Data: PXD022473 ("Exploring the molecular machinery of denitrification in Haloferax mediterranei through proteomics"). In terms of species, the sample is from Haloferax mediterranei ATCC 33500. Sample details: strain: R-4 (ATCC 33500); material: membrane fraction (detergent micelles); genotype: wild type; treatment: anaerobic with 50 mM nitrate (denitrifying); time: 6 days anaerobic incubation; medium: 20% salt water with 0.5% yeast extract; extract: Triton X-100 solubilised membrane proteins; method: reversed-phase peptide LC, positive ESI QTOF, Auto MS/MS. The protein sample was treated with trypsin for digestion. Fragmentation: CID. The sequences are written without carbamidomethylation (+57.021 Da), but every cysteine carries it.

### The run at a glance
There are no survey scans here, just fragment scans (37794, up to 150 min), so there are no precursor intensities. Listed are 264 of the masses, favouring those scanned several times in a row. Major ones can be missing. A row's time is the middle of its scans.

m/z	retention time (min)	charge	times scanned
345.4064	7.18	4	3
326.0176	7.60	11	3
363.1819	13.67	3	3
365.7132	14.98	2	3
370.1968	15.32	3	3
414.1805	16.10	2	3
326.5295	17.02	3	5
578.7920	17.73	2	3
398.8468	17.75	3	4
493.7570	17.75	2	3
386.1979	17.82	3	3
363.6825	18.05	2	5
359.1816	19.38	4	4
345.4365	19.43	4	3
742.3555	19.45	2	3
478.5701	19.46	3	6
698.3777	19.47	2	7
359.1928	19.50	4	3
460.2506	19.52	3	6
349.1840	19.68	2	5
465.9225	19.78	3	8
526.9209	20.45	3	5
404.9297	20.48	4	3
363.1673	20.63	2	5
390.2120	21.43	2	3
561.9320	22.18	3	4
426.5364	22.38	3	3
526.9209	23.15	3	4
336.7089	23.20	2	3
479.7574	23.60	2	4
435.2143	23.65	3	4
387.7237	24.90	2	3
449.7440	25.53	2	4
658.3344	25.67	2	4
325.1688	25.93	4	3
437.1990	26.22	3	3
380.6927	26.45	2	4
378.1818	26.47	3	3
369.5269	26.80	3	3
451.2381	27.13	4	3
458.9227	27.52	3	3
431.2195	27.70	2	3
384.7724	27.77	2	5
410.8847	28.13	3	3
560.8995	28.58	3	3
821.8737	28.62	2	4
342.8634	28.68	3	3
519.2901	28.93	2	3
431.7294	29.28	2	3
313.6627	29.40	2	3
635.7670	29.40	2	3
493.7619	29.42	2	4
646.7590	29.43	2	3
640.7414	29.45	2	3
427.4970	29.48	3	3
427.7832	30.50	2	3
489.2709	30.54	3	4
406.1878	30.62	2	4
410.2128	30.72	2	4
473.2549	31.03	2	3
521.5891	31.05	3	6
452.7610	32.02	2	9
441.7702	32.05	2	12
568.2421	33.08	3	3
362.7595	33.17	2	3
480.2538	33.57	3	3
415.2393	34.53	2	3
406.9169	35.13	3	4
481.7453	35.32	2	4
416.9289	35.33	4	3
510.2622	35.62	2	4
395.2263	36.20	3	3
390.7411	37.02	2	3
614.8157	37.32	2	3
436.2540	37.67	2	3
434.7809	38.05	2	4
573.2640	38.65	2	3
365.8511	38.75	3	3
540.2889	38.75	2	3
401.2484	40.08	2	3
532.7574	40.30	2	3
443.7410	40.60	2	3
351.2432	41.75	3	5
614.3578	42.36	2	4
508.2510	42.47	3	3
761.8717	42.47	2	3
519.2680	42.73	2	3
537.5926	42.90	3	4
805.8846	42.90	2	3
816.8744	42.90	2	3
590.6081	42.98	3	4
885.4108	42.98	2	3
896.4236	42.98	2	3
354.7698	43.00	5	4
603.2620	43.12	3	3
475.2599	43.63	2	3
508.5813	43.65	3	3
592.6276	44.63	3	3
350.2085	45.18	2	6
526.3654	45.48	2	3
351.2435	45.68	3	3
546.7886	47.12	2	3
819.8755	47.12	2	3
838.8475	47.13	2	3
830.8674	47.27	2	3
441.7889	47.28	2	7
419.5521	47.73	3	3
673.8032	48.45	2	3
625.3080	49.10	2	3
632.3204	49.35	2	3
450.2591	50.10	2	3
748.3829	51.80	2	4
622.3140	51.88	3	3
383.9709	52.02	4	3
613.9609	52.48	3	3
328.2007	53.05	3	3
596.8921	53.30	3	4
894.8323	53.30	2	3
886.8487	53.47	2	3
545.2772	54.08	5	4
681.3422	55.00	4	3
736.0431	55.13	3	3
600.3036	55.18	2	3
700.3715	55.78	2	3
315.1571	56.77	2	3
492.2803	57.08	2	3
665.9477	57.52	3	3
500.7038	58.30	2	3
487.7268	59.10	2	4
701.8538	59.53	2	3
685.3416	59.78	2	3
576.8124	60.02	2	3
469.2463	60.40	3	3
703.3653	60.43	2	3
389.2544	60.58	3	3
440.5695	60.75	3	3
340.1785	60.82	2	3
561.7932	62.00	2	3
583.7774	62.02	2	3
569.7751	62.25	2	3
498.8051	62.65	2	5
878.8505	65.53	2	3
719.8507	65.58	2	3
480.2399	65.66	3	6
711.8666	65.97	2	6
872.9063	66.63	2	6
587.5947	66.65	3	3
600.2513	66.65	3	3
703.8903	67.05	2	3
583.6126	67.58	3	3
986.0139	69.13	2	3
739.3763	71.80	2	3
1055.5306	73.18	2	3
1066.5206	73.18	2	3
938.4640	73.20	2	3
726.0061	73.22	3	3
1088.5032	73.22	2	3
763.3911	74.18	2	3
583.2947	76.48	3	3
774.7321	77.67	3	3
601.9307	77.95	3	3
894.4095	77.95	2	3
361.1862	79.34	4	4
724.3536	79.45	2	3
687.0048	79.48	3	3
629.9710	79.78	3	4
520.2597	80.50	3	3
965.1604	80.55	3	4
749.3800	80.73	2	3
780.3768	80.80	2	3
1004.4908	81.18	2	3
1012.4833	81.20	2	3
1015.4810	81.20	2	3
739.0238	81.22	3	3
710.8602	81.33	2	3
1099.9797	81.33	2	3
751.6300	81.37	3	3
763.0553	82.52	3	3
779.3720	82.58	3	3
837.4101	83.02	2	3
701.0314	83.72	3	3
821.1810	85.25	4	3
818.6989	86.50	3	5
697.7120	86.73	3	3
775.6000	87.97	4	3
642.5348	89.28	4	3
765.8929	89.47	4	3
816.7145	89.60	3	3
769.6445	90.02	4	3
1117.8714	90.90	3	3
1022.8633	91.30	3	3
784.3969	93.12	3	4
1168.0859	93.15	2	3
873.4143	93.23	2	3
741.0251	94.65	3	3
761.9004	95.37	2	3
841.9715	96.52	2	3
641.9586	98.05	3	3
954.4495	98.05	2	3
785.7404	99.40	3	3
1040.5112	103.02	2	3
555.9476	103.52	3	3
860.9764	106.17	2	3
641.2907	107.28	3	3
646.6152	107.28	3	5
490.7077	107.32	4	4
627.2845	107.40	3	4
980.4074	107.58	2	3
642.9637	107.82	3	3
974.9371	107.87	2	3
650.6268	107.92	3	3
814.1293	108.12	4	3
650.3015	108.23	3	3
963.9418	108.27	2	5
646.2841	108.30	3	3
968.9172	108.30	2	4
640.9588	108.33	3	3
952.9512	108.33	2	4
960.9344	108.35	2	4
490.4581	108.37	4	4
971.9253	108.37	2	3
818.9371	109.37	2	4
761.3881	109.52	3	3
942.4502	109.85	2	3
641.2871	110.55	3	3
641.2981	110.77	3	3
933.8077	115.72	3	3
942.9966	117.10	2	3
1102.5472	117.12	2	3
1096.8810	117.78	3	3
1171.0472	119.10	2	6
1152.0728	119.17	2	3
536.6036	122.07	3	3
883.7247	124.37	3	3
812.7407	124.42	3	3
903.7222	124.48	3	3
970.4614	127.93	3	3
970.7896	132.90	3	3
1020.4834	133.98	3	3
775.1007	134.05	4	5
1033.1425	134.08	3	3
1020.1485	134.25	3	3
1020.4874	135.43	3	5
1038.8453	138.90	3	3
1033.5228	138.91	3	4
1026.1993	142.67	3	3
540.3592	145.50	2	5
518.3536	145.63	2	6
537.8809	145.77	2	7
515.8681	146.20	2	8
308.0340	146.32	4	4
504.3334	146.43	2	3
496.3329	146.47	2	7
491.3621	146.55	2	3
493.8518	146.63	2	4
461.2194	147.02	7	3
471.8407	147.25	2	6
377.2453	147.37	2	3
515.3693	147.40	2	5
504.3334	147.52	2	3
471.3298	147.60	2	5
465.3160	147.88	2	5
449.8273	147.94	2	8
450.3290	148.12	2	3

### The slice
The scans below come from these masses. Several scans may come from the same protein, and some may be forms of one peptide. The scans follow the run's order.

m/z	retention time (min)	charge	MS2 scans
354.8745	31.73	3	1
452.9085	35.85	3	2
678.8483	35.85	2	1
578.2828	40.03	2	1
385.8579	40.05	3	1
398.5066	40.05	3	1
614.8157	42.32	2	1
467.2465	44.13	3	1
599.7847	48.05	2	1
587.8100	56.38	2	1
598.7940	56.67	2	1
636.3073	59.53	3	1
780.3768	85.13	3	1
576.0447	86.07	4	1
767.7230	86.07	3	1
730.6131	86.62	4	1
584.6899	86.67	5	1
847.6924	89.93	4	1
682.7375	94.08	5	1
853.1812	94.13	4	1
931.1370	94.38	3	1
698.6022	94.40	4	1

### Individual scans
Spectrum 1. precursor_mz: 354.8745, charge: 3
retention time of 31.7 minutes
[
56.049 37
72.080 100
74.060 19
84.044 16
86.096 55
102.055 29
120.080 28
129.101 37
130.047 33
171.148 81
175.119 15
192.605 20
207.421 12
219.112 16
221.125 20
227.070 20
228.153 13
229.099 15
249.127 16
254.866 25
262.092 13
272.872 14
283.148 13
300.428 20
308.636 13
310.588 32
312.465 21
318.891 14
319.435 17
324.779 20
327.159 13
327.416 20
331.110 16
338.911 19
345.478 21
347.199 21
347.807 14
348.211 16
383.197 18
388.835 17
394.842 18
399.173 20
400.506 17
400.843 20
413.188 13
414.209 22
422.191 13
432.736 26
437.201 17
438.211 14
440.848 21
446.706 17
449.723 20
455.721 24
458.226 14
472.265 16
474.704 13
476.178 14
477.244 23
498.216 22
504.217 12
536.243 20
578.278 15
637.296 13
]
Top candidate: VVVKEDAFR (35%)
Protein: Nucleotide pyrophosphatase (HFX_0702, I3R2G5), if the peptide is right
Annotation: Imm-V at 72.08 | a2 at 171.15 | Imm-E at 102.06 | Imm-F at 120.08 | y7++ at 432.74 | y6++ at 383.20 | Imm-E-H2O at 84.04 | y1 at 175.12 | y5 at 637.30

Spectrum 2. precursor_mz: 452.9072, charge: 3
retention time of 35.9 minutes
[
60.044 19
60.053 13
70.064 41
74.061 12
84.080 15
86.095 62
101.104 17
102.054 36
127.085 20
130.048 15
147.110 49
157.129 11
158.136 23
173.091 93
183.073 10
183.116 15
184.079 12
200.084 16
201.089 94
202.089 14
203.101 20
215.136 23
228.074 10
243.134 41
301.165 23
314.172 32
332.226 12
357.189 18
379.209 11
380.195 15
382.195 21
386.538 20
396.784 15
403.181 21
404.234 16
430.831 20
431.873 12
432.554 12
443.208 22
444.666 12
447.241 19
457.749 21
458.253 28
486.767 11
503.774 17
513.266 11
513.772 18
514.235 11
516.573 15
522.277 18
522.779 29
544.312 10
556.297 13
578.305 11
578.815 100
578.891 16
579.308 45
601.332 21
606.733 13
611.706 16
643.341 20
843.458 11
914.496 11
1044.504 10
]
Top candidate: AELEALEGPDGKK (99%)
Protein: Nucleotide pyrophosphatase (HFX_0702, I3R2G5)
Annotation: y11++ at 578.82 | b2 at 201.09 | a2 at 173.09 | Imm-L/I at 86.10 | y1 at 147.11 | internal-EL at 243.13 | Imm-P at 70.06 | Imm-E at 102.05 | b3 at 314.17 | y6++ at 301.17 | b4 at 443.21 | y6 at 601.33 | y9++ at 457.75 | y12++ at 643.34 | y10++ at 522.28 | Imm-K-NH3 at 84.08 | y3 at 332.23 | y1++ at 74.06 | y9 at 914.50 | y10-H2O++ at 513.27 | y8 at 843.46 | b2-H2O at 183.07 | y5 at 544.31

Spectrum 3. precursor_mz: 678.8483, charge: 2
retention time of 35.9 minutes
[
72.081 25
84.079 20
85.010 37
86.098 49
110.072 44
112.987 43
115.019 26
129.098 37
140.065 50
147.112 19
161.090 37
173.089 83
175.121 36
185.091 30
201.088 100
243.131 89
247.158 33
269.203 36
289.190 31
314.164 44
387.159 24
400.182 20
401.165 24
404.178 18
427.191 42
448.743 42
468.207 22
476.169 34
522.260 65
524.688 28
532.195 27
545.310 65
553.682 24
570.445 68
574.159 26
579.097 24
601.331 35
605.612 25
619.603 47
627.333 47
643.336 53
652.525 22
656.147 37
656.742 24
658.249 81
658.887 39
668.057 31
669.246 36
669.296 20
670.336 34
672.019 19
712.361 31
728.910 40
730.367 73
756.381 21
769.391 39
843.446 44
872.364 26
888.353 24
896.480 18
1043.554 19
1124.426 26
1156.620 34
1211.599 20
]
Same neutral mass as scan 2, in a different charge state and at about the same time. Recurring here: that scan's b2, y1, y6, y8 and y12++.
Top candidate: AELEALEGPDGKK (90%)
Protein: Nucleotide pyrophosphatase (HFX_0702, I3R2G5)
Annotation: b2 at 201.09 | a2 at 173.09 | y7 at 730.37 | y12++ at 643.34 | Imm-L/I at 86.10 | b6 at 627.33 | y8 at 843.45 | y9-H2O++ at 448.74 | y6 at 601.33 | precursor-NH3++ at 670.34 | y11 at 1156.62 | y7-H2O at 712.36 | b7 at 756.38 | y10 at 1043.55 | y1 at 147.11 | y9-H2O at 896.48

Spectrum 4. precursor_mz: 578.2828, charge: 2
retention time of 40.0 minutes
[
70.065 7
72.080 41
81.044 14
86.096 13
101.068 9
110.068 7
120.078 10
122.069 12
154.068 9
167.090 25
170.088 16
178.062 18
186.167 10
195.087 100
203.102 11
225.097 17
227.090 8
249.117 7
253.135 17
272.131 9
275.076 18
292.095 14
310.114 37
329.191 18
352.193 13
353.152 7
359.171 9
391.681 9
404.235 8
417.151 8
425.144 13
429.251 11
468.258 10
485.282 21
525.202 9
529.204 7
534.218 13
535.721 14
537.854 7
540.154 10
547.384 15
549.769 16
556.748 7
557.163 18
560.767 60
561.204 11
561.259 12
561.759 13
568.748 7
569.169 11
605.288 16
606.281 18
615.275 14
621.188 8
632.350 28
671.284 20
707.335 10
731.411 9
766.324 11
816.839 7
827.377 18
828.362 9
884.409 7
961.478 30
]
Top candidate: GHDDVFGVGPR (99%)
Protein: Nucleotide pyrophosphatase (HFX_0702, I3R2G5)
Annotation: b2 at 195.09 | Imm-V at 72.08 | b3 at 310.11 | y9 at 961.48 | y6 at 632.35 | a2 at 167.09 | y5 at 485.28 | b6 at 671.28 | y3 at 329.19 | b8 at 827.38 | y10++ at 549.77 | b4 at 425.14 | y5-NH3 at 468.26 | Imm-F at 120.08 | y7 at 731.41 | Imm-P at 70.07

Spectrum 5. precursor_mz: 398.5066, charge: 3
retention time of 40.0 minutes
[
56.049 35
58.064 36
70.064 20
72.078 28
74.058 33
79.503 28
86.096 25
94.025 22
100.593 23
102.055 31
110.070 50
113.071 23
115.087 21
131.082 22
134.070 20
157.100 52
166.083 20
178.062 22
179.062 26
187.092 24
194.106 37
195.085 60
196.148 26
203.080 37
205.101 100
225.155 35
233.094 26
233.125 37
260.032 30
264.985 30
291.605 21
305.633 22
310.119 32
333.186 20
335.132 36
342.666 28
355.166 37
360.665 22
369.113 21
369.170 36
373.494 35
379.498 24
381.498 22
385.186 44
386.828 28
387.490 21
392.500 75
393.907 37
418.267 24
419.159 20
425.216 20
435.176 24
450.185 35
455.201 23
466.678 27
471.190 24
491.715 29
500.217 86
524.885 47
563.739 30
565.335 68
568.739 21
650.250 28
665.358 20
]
Top candidate: no reliable match

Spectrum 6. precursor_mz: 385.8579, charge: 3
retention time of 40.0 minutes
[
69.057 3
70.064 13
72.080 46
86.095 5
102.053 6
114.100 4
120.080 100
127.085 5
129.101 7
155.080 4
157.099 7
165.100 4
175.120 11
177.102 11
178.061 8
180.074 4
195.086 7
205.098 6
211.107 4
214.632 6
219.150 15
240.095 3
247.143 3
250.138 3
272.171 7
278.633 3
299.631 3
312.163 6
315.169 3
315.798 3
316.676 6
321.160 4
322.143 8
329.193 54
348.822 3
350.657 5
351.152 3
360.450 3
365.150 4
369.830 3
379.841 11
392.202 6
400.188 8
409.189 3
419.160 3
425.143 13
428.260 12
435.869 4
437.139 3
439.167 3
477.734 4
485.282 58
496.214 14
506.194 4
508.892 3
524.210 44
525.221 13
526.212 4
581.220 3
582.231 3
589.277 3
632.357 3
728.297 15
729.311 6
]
Same neutral mass as scan 4, at another charge and at about the same time. The peaks in common include scan 4's b2, b4, y3, y5 and y6.
Top candidate: GHDDVFGVGPR (99%)
Protein: Nucleotide pyrophosphatase (HFX_0702, I3R2G5)
Annotation: Imm-F at 120.08 | y5 at 485.28 | y3 at 329.19 | Imm-V at 72.08 | b5 at 524.21 | b7 at 728.30 | internal-VF-CO at 219.15 | a5 at 496.21 | Imm-P at 70.06 | b4 at 425.14 | y4 at 428.26 | internal-FG-CO at 177.10 | y1 at 175.12 | b2 at 195.09 | y2 at 272.17 | y4++ at 214.63 | y6++ at 316.68 | internal-FG at 205.10 | y3-NH3 at 312.16 | y3++ at 165.10 | y9+++ at 321.16 | internal-GP at 155.08 | b5-H2O at 506.19 | internal-VF at 247.14 | y6 at 632.36

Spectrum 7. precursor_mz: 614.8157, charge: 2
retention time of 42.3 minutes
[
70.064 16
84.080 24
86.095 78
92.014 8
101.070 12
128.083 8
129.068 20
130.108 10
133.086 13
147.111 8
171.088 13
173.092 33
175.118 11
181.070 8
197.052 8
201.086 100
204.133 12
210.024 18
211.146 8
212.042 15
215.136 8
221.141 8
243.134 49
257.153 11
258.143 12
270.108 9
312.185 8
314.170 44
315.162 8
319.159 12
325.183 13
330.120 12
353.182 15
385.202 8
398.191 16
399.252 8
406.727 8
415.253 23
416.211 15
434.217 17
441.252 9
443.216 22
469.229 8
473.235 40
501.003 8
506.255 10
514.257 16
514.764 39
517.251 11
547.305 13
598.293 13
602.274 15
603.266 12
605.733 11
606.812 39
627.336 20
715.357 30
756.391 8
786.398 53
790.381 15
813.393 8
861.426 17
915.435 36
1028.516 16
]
Against scan 3, this peptide measures about 128.07 Da lighter. Recurring here: scan 3's b2, b6 and y1.
Top candidate: AELEALEGPDGK (90%)
Protein: Nucleotide pyrophosphatase (HFX_0702, I3R2G5)
Annotation: b2 at 201.09 | Imm-L/I at 86.10 | y8 at 786.40 | internal-EL at 243.13 | b3 at 314.17 | y5 at 473.24 | y10++ at 514.76 | y9 at 915.44 | a2 at 173.09 | y7 at 715.36 | Imm-K-NH3 at 84.08 | b4 at 443.22 | b6 at 627.34 | y10 at 1028.52 | Imm-P at 70.06 | y6 at 602.27 | y4 at 416.21 | y3 at 319.16 | y2 at 204.13 | y10-NH3++ at 506.26 | internal-GPD at 270.11 | y1 at 147.11 | b8 at 813.39 | internal-EL-CO at 215.14

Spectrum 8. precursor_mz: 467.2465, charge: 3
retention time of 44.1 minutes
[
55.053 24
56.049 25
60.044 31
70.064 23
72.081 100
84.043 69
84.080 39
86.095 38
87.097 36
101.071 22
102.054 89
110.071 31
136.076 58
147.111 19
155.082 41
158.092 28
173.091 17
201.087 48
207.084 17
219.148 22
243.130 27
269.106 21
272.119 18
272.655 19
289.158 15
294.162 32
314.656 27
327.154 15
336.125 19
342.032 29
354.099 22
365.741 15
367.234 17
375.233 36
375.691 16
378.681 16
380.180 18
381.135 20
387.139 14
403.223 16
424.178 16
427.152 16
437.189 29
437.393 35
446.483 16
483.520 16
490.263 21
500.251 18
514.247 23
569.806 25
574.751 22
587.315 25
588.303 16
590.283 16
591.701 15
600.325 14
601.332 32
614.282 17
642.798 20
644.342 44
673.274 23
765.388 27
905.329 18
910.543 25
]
Against scan 2, the neutral mass is about 43.02 Da heavier. Shared peaks include that scan's b2. Shifted by that mass, divided by the ion's charge: scan 2's y5 to 587.32, y6 to 644.34, y11++ to 600.33.
Top candidate: AELEALEGPDGKK[+43.0058] (75%); or AELEALEGPDGK[+43.0058]K (15%)
The fragments leave the site open.
Protein: Nucleotide pyrophosphatase (HFX_0702, I3R2G5)
Annotation for the leading candidate: Imm-E at 102.05 | b2 at 201.09 | y6 at 644.34 | Imm-K-NH3 at 84.08 | Imm-L/I at 86.10 | y3 at 375.23 | y5++ at 294.16 | y5 at 587.32 | Imm-P at 70.06 | b5 at 514.25 | y4 at 490.26 | a2 at 173.09 | y7-NH3++ at 378.68 | y11++ at 600.33

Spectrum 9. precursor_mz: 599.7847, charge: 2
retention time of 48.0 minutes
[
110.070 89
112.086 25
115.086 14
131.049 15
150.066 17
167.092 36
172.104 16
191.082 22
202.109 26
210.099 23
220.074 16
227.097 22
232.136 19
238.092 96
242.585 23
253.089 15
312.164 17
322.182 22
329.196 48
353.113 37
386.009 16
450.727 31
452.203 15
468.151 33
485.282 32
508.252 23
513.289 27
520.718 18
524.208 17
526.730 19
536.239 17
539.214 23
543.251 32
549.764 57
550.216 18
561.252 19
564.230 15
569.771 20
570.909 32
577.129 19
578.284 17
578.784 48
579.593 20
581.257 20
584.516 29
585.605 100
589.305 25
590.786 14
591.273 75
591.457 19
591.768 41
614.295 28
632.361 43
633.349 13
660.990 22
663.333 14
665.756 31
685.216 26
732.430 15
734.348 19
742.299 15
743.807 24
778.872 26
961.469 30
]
Against scan 6, this peptide measures about 43.00 Da heavier. The peaks in common include that scan's y3, y5 and y6. Shifted by that mass: that scan's b2 to 238.09, b4 to 468.15.
Top candidate: [+43.0058]-GHDDVFGVGPR (80%)
Protein: Nucleotide pyrophosphatase (HFX_0702, I3R2G5), if the peptide is right
Annotation: b2 at 238.09 | Imm-H at 110.07 | precursor-NH3++ at 591.27 | y10++ at 549.76 | y3 at 329.20 | y6 at 632.36 | b4 at 468.15 | y5 at 485.28 | y9 at 961.47 | Imm-R-NH3 at 112.09 | a2 at 210.10 | y3-NH3 at 312.16 | precursor-H2O++ at 590.79

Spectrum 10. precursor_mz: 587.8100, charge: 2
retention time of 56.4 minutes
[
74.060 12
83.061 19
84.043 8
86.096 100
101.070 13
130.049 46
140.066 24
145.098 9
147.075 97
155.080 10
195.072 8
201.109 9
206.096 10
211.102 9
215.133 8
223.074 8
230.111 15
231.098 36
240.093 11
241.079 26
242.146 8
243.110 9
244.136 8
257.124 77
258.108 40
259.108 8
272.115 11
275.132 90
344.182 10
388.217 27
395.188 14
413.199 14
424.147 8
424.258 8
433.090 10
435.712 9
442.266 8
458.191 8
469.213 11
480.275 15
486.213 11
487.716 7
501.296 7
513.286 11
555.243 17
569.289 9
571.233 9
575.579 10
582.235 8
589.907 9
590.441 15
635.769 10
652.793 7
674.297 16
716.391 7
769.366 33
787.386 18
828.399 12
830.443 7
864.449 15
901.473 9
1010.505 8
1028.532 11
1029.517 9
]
Top candidate: TELDGASLIQQ (90%)
Protein: Nucleotide pyrophosphatase (HFX_0702, I3R2G5)
Annotation: Imm-L/I at 86.10 | y1 at 147.08 | y2 at 275.13 | y2-H2O at 257.12 | y1-NH3 at 130.05 | y2-NH3 at 258.11 | b2 at 231.10 | b8-H2O at 769.37 | y3 at 388.22 | b8 at 787.39 | b7 at 674.30 | Imm-Q at 101.07 | a1 at 74.06 | b10 at 1028.53 | b3 at 344.18 | internal-SLIQ at 442.27 | b10-H2O at 1010.51 | y4 at 501.30 | y7 at 716.39

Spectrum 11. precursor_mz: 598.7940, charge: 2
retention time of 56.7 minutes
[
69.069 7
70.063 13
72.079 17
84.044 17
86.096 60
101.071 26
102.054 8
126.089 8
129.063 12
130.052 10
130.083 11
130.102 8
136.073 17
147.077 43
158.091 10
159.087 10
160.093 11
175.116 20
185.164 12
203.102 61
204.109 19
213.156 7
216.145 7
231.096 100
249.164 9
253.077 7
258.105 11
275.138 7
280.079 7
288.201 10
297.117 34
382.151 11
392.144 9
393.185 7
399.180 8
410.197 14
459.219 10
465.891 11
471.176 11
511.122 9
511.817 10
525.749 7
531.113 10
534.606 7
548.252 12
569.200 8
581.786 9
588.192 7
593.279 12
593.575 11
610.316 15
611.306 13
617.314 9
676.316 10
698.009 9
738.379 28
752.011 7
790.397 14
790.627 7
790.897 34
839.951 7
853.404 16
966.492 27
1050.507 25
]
Top candidate: no reliable match

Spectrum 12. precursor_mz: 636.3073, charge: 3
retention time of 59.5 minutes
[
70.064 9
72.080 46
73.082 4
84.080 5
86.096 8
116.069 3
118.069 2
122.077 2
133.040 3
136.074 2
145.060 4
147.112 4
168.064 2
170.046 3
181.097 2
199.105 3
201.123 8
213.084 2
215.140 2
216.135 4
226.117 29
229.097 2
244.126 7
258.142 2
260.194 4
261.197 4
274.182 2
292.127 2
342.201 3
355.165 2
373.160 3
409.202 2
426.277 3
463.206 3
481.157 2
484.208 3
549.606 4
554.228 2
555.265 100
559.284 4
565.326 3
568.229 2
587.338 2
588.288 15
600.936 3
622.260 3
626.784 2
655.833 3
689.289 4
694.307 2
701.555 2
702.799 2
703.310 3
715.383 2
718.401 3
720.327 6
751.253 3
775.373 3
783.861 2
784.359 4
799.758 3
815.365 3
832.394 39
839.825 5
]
Top candidate: GSVPQEEYEEVRDELK (40%)
Protein: Nucleotide pyrophosphatase (HFX_0702, I3R2G5), if the peptide is right
Annotation: y13+++ at 555.27 | Imm-V at 72.08 | y13++ at 832.39 | b3-H2O at 226.12 | Imm-P at 70.06 | Imm-L/I at 86.10 | b3 at 244.13 | Imm-K-NH3 at 84.08 | a3 at 216.14 | Imm-V isotope at 73.08 | y1 at 147.11 | b2 at 145.06 | y12++ isotope at 784.36 | y2 at 260.19 | b14-H2O++ at 815.37 | Imm-Y at 136.07 | y12++ at 783.86

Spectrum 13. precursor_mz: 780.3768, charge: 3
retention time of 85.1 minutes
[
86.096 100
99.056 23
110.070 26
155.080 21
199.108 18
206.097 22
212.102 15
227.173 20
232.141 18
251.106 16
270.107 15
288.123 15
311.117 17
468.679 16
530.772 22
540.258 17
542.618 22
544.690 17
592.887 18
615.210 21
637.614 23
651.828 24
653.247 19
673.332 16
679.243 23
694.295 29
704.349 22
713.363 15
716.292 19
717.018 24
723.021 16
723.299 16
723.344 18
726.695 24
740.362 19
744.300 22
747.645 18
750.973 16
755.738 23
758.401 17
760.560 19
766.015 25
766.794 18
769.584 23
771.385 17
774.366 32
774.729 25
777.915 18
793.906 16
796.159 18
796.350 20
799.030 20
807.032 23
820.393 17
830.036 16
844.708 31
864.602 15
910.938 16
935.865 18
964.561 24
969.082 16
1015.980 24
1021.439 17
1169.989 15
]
Top candidate: no confident match

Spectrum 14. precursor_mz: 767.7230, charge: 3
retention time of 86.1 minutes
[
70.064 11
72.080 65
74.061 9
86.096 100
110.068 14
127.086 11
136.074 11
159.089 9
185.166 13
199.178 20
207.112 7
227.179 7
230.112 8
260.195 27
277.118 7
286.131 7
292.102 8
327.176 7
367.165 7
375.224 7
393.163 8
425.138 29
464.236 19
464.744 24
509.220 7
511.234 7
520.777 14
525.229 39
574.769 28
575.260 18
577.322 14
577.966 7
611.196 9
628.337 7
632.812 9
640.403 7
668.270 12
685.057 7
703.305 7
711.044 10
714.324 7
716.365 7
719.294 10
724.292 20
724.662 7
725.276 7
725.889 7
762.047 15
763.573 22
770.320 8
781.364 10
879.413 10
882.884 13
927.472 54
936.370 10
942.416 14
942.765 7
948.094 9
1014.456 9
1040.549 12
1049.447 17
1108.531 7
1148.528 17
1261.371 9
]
Top candidate: GDHDDIAPDLVIIPNHGFDLK (99%)
Protein: Nucleotide pyrophosphatase (HFX_0702, I3R2G5)
Annotation: Imm-L/I at 86.10 | Imm-V at 72.08 | y8 at 927.47 | b10++ at 525.23 | b4 at 425.14 | b11++ at 574.77 | y2 at 260.20 | b7 at 724.29 | y8++ at 464.24 | b10 at 1049.45 | b11 at 1148.53 | precursor-NH3+++ at 762.05 | y10++ at 577.32 | Imm-H at 110.07 | y9++ at 520.78 | y9 at 1040.55 | Imm-P at 70.06 | b9 at 936.37 | y1++ at 74.06 | b3-H2O at 292.10 | y3 at 375.22 | y6 at 716.37

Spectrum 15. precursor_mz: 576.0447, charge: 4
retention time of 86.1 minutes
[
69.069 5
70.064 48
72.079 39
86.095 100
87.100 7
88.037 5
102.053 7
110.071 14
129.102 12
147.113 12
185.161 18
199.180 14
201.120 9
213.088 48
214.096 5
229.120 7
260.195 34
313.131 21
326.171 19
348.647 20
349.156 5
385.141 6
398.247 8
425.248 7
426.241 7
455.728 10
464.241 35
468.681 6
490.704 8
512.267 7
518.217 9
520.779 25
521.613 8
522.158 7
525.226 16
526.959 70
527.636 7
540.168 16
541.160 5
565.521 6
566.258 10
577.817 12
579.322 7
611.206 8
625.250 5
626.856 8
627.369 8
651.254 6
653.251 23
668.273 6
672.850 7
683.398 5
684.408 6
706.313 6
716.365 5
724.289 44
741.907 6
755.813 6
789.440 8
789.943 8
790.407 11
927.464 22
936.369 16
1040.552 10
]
Same neutral mass as scan 14, in a different charge state and at about the same time. Shared peaks include that scan's b9, b10++, y2, y6, y8, y8++, y9 and y9++.
Top candidate: GDHDDIAPDLVIIPNHGFDLK (99%)
Protein: Nucleotide pyrophosphatase (HFX_0702, I3R2G5)
Annotation: Imm-L/I at 86.10 | internal-PD at 213.09 | Imm-P at 70.06 | b7 at 724.29 | Imm-V at 72.08 | y8++ at 464.24 | y2 at 260.20 | y9++ at 520.78 | b6 at 653.25 | y8 at 927.46 | internal-PDL at 326.17 | b5 at 540.17 | b10++ at 525.23 | b9 at 936.37 | Imm-H at 110.07 | y1 at 147.11 | y1-H2O at 129.10 | y9 at 1040.55 | y8-NH3++ at 455.73 | y14++ isotope at 789.94 | y11++ at 626.86 | y14++ at 789.44 | b5-H2O at 522.16 | internal-DI at 229.12 | Imm-L/I isotope at 87.10 | y9-NH3++ at 512.27 | y6 at 716.37 | y12++ at 683.40

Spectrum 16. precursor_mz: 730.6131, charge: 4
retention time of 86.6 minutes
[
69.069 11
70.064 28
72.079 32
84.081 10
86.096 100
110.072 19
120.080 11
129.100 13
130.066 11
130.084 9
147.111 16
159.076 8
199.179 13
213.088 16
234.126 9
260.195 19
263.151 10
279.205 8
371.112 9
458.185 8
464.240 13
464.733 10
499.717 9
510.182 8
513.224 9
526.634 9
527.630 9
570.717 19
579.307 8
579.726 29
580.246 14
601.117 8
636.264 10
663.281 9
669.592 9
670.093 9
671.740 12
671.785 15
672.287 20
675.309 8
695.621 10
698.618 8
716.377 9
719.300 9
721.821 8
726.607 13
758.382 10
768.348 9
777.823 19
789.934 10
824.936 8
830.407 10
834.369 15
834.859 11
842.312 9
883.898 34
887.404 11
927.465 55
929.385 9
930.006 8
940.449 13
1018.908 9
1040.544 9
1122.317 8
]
Against scan 15, this peptide measures about 618.27 Da heavier. Recurring here: scan 15's y1, y2, y6, y8, y8++ and y9. Shifted by that mass, divided by the ion's charge: that scan's b10++ to 834.37 (b15++ here).
Top candidate: EDAFRGDHDDIAPDLVIIPNHGFDLK (99%)
Protein: Nucleotide pyrophosphatase (HFX_0702, I3R2G5)
Annotation: Imm-L/I at 86.10 | y8 at 927.47 | b16++ at 883.90 | Imm-V at 72.08 | b10++ at 579.73 | Imm-P at 70.06 | b12++ isotope at 672.29 | y2 at 260.20 | b14++ at 777.82 | b10-H2O++ at 570.72 | Imm-H at 110.07 | y1 at 147.11 | internal-PD at 213.09 | b15++ at 834.37 | b12++ at 671.79 | b17++ at 940.45 | y1-H2O at 129.10 | y8++ at 464.24 | b24+++ at 887.40 | Imm-F at 120.08 | Imm-K-NH3 at 84.08 | y7 at 830.41 | b11++ at 636.26 | b12-NH3++ at 663.28 | y14+++ at 526.63 | y24++++ at 669.59 | y1-NH3 at 130.08 | y6 at 716.38 | y9 at 1040.54 | y5 at 579.31 | y17-H2O++ at 930.01

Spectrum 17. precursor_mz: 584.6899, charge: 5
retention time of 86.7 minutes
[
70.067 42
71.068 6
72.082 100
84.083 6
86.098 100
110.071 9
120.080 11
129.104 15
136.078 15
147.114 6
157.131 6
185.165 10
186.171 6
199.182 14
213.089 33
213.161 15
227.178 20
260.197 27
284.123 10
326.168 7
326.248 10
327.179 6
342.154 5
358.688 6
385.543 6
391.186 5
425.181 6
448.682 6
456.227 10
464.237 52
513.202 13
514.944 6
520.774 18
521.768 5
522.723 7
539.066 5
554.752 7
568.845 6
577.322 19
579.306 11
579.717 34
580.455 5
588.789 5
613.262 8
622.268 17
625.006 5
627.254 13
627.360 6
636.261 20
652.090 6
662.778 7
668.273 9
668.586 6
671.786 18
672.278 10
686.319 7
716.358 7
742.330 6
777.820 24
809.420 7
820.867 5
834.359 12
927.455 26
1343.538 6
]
Same neutral mass as scan 16, at another charge and at about the same time. Shared peaks include that scan's b12++, b14++, b15++, y1, y2, y5, y8 and y8++.
Top candidate: EDAFRGDHDDIAPDLVIIPNHGFDLK (90%)
Protein: Nucleotide pyrophosphatase (HFX_0702, I3R2G5)
Annotation: Imm-L/I at 86.10 | Imm-V at 72.08 | y8++ at 464.24 | Imm-P at 70.07 | b10++ at 579.72 | y2 at 260.20 | y8 at 927.46 | b14++ at 777.82 | b11++ at 636.26 | y10++ at 577.32 | y9++ at 520.77 | b12++ at 671.79 | b11-H2O++ at 627.25 | b9-H2O++ at 513.20 | b15++ at 834.36 | Imm-F at 120.08 | y5 at 579.31 | internal-APD at 284.12 | internal-PNHGFD at 668.27 | Imm-H at 110.07 | internal-PDL at 326.17 | b12-H2O++ at 662.78 | y6 at 716.36 | y1 at 147.11 | y6++ at 358.69 | internal-HGF at 342.15

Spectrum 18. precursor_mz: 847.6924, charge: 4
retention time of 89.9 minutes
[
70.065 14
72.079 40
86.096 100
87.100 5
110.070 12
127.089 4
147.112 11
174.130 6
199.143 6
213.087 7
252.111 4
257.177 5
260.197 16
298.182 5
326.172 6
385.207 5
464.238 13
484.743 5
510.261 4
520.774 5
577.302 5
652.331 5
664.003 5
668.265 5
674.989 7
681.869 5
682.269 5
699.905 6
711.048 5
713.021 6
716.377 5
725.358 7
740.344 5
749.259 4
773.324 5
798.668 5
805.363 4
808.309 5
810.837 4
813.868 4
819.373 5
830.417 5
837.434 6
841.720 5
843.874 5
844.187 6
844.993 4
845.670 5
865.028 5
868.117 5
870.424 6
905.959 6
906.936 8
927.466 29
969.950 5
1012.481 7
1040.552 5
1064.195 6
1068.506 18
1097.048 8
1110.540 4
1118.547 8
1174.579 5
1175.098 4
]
Top candidate: VVVK[+43.0058]EDAFRGDHDDIAPDLVIIPNHGFDLK (35%)
Protein: Nucleotide pyrophosphatase (HFX_0702, I3R2G5), if the peptide is right
Annotation: Imm-L/I at 86.10 | Imm-V at 72.08 | y8 at 927.47 | b19++ at 1068.51 | y2 at 260.20 | Imm-P at 70.07 | y8++ at 464.24 | Imm-H at 110.07 | y1 at 147.11 | internal-PD at 213.09 | b18+++ at 674.99 | b2 at 199.14 | b15++ at 870.42 | internal-PDL at 326.17 | y9 at 1040.55 | y7 at 830.42 | b21++ at 1174.58 | y6 at 716.38 | Imm-L/I isotope at 87.10 | y9++ at 520.77 | b14-NH3++ at 805.36 | b14++ at 813.87

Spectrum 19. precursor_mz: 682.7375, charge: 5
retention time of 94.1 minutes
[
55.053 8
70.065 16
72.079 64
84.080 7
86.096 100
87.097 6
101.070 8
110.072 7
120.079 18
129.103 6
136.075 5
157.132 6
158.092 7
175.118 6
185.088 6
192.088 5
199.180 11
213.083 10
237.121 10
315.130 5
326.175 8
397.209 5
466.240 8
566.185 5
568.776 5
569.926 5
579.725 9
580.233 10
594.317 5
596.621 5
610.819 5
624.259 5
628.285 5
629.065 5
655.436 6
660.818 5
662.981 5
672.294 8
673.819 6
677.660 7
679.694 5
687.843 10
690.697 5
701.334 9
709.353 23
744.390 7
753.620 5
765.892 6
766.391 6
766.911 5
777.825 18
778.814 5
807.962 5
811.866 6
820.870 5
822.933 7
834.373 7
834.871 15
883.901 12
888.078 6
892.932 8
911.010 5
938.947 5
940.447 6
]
Top candidate: no reliable match

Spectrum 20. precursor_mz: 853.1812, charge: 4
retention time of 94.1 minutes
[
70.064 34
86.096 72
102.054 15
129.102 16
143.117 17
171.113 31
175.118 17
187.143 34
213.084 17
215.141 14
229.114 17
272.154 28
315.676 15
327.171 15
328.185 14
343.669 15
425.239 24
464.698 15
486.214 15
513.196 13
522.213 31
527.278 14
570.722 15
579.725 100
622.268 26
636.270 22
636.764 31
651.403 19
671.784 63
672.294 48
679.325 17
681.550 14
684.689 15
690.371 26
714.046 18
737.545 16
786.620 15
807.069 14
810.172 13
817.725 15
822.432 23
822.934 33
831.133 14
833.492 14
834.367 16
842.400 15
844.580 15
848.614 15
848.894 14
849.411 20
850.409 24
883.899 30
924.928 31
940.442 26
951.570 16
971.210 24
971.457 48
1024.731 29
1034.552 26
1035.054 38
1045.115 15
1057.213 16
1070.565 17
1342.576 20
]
Top candidate: EDAFRGDHDDIAPDLVIIPNHGFDLK[+43.0058]SGFR (30%)
Protein: Nucleotide pyrophosphatase (HFX_0702, I3R2G5), if the peptide is right
Annotation: b10++ at 579.73 | Imm-L/I at 86.10 | b12++ at 671.78 | y18++ isotope at 1035.05 | Imm-P at 70.06 | y14++ isotope at 822.93 | b9++ at 522.21 | b16++ at 883.90 | y18++ at 1034.55 | b17++ at 940.44 | internal-PDLV at 425.24 | y14++ at 822.43 | b11++ at 636.27 | b12 at 1342.58 | internal-PDLVII at 651.40 | y1 at 175.12 | b15++ at 834.37 | b10-H2O++ at 570.72 | a1 at 102.05 | b8++ at 464.70 | internal-DLV at 328.19

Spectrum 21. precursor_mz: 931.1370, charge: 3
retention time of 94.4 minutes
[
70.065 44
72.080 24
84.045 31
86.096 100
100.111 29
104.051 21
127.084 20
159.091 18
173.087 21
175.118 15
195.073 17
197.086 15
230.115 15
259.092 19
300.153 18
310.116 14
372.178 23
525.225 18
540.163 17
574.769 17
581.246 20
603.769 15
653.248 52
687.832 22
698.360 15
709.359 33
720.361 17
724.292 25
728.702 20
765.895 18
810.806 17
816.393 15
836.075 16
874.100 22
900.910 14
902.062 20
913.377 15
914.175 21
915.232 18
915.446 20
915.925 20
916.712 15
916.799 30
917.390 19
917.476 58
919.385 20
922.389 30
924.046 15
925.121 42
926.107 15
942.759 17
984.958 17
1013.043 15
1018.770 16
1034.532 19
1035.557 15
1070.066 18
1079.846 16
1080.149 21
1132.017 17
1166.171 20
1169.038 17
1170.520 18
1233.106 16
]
Top candidate: not identified

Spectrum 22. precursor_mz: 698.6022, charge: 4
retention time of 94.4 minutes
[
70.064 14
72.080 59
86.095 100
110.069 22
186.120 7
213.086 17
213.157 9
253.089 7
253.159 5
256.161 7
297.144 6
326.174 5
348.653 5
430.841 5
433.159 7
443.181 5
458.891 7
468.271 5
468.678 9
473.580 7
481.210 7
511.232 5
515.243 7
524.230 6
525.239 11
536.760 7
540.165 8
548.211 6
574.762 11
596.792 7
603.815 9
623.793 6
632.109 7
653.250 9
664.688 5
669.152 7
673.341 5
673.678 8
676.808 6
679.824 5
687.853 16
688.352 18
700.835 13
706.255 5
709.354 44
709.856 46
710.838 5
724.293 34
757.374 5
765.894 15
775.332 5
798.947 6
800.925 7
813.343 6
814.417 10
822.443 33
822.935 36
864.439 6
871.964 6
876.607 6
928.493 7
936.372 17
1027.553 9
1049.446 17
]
Top candidate: GDHDDIAPDLVIIPNHGFDLK[+43.0058]SGFR (30%)
Protein: Nucleotide pyrophosphatase (HFX_0702, I3R2G5), if the peptide is right
Annotation: Imm-L/I at 86.10 | Imm-V at 72.08 | y12++ isotope at 709.86 | y12++ at 709.35 | b7 at 724.29 | y14++ at 822.44 | Imm-H at 110.07 | b13++ isotope at 688.35 | b10 at 1049.45 | b9 at 936.37 | internal-PD at 213.09 | b13++ at 687.85 | y13++ at 765.89 | Imm-P at 70.06 | y12-NH3++ at 700.84 | b11++ at 574.76 | b10++ at 525.24 | y10++ at 603.82 | b6 at 653.25 | b5 at 540.17 | y15++ at 871.96 | internal-PDL at 326.17 | y13-NH3++ at 757.37

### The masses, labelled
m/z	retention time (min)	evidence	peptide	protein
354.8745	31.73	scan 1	VVVKEDAFR (only a guess)	Nucleotide pyrophosphatase (I3R2G5), if the peptide is right
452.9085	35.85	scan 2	AELEALEGPDGKK	Nucleotide pyrophosphatase (I3R2G5)
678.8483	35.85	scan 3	AELEALEGPDGKK	Nucleotide pyrophosphatase (I3R2G5)
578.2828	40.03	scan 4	GHDDVFGVGPR	Nucleotide pyrophosphatase (I3R2G5)
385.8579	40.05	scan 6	GHDDVFGVGPR	Nucleotide pyrophosphatase (I3R2G5)
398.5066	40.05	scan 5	unknown	-
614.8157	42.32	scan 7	AELEALEGPDGK	Nucleotide pyrophosphatase (I3R2G5)
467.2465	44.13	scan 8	AELEALEGPDGKK[+43.0058] (site uncertain)	Nucleotide pyrophosphatase (I3R2G5)
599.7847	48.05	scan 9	[+43.0058]-GHDDVFGVGPR (uncertain)	Nucleotide pyrophosphatase (I3R2G5), if the peptide is right
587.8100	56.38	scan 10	TELDGASLIQQ	Nucleotide pyrophosphatase (I3R2G5)
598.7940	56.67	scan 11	unknown	-
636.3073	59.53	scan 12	GSVPQEEYEEVRDELK (only a guess)	Nucleotide pyrophosphatase (I3R2G5), if the peptide is right
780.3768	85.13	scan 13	unknown	-
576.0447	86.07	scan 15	GDHDDIAPDLVIIPNHGFDLK	Nucleotide pyrophosphatase (I3R2G5)
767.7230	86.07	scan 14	GDHDDIAPDLVIIPNHGFDLK	Nucleotide pyrophosphatase (I3R2G5)
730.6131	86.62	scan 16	EDAFRGDHDDIAPDLVIIPNHGFDLK	Nucleotide pyrophosphatase (I3R2G5)
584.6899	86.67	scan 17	EDAFRGDHDDIAPDLVIIPNHGFDLK	Nucleotide pyrophosphatase (I3R2G5)
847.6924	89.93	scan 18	VVVK[+43.0058]EDAFRGDHDDIAPDLVIIPNHGFDLK (only a guess)	Nucleotide pyrophosphatase (I3R2G5), if the peptide is right
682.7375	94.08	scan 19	unknown	-
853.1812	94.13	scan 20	EDAFRGDHDDIAPDLVIIPNHGFDLK[+43.0058]SGFR (only a guess)	Nucleotide pyrophosphatase (I3R2G5), if the peptide is right
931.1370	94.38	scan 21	unknown	-
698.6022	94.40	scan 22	GDHDDIAPDLVIIPNHGFDLK[+43.0058]SGFR (only a guess)	Nucleotide pyrophosphatase (I3R2G5), if the peptide is right

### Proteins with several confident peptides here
- Scans 2, 3, 4, 6, 7, 8, 10, 14, 15, 16 and 17: 6 peptides of Nucleotide pyrophosphatase (HFX_0702, I3R2G5). These scans cover residues 335-347, 356-381, 386-396 and 439-449 of its 449 residues. Scans 1, 9, 12, 18, 20 and 22 may belong here too.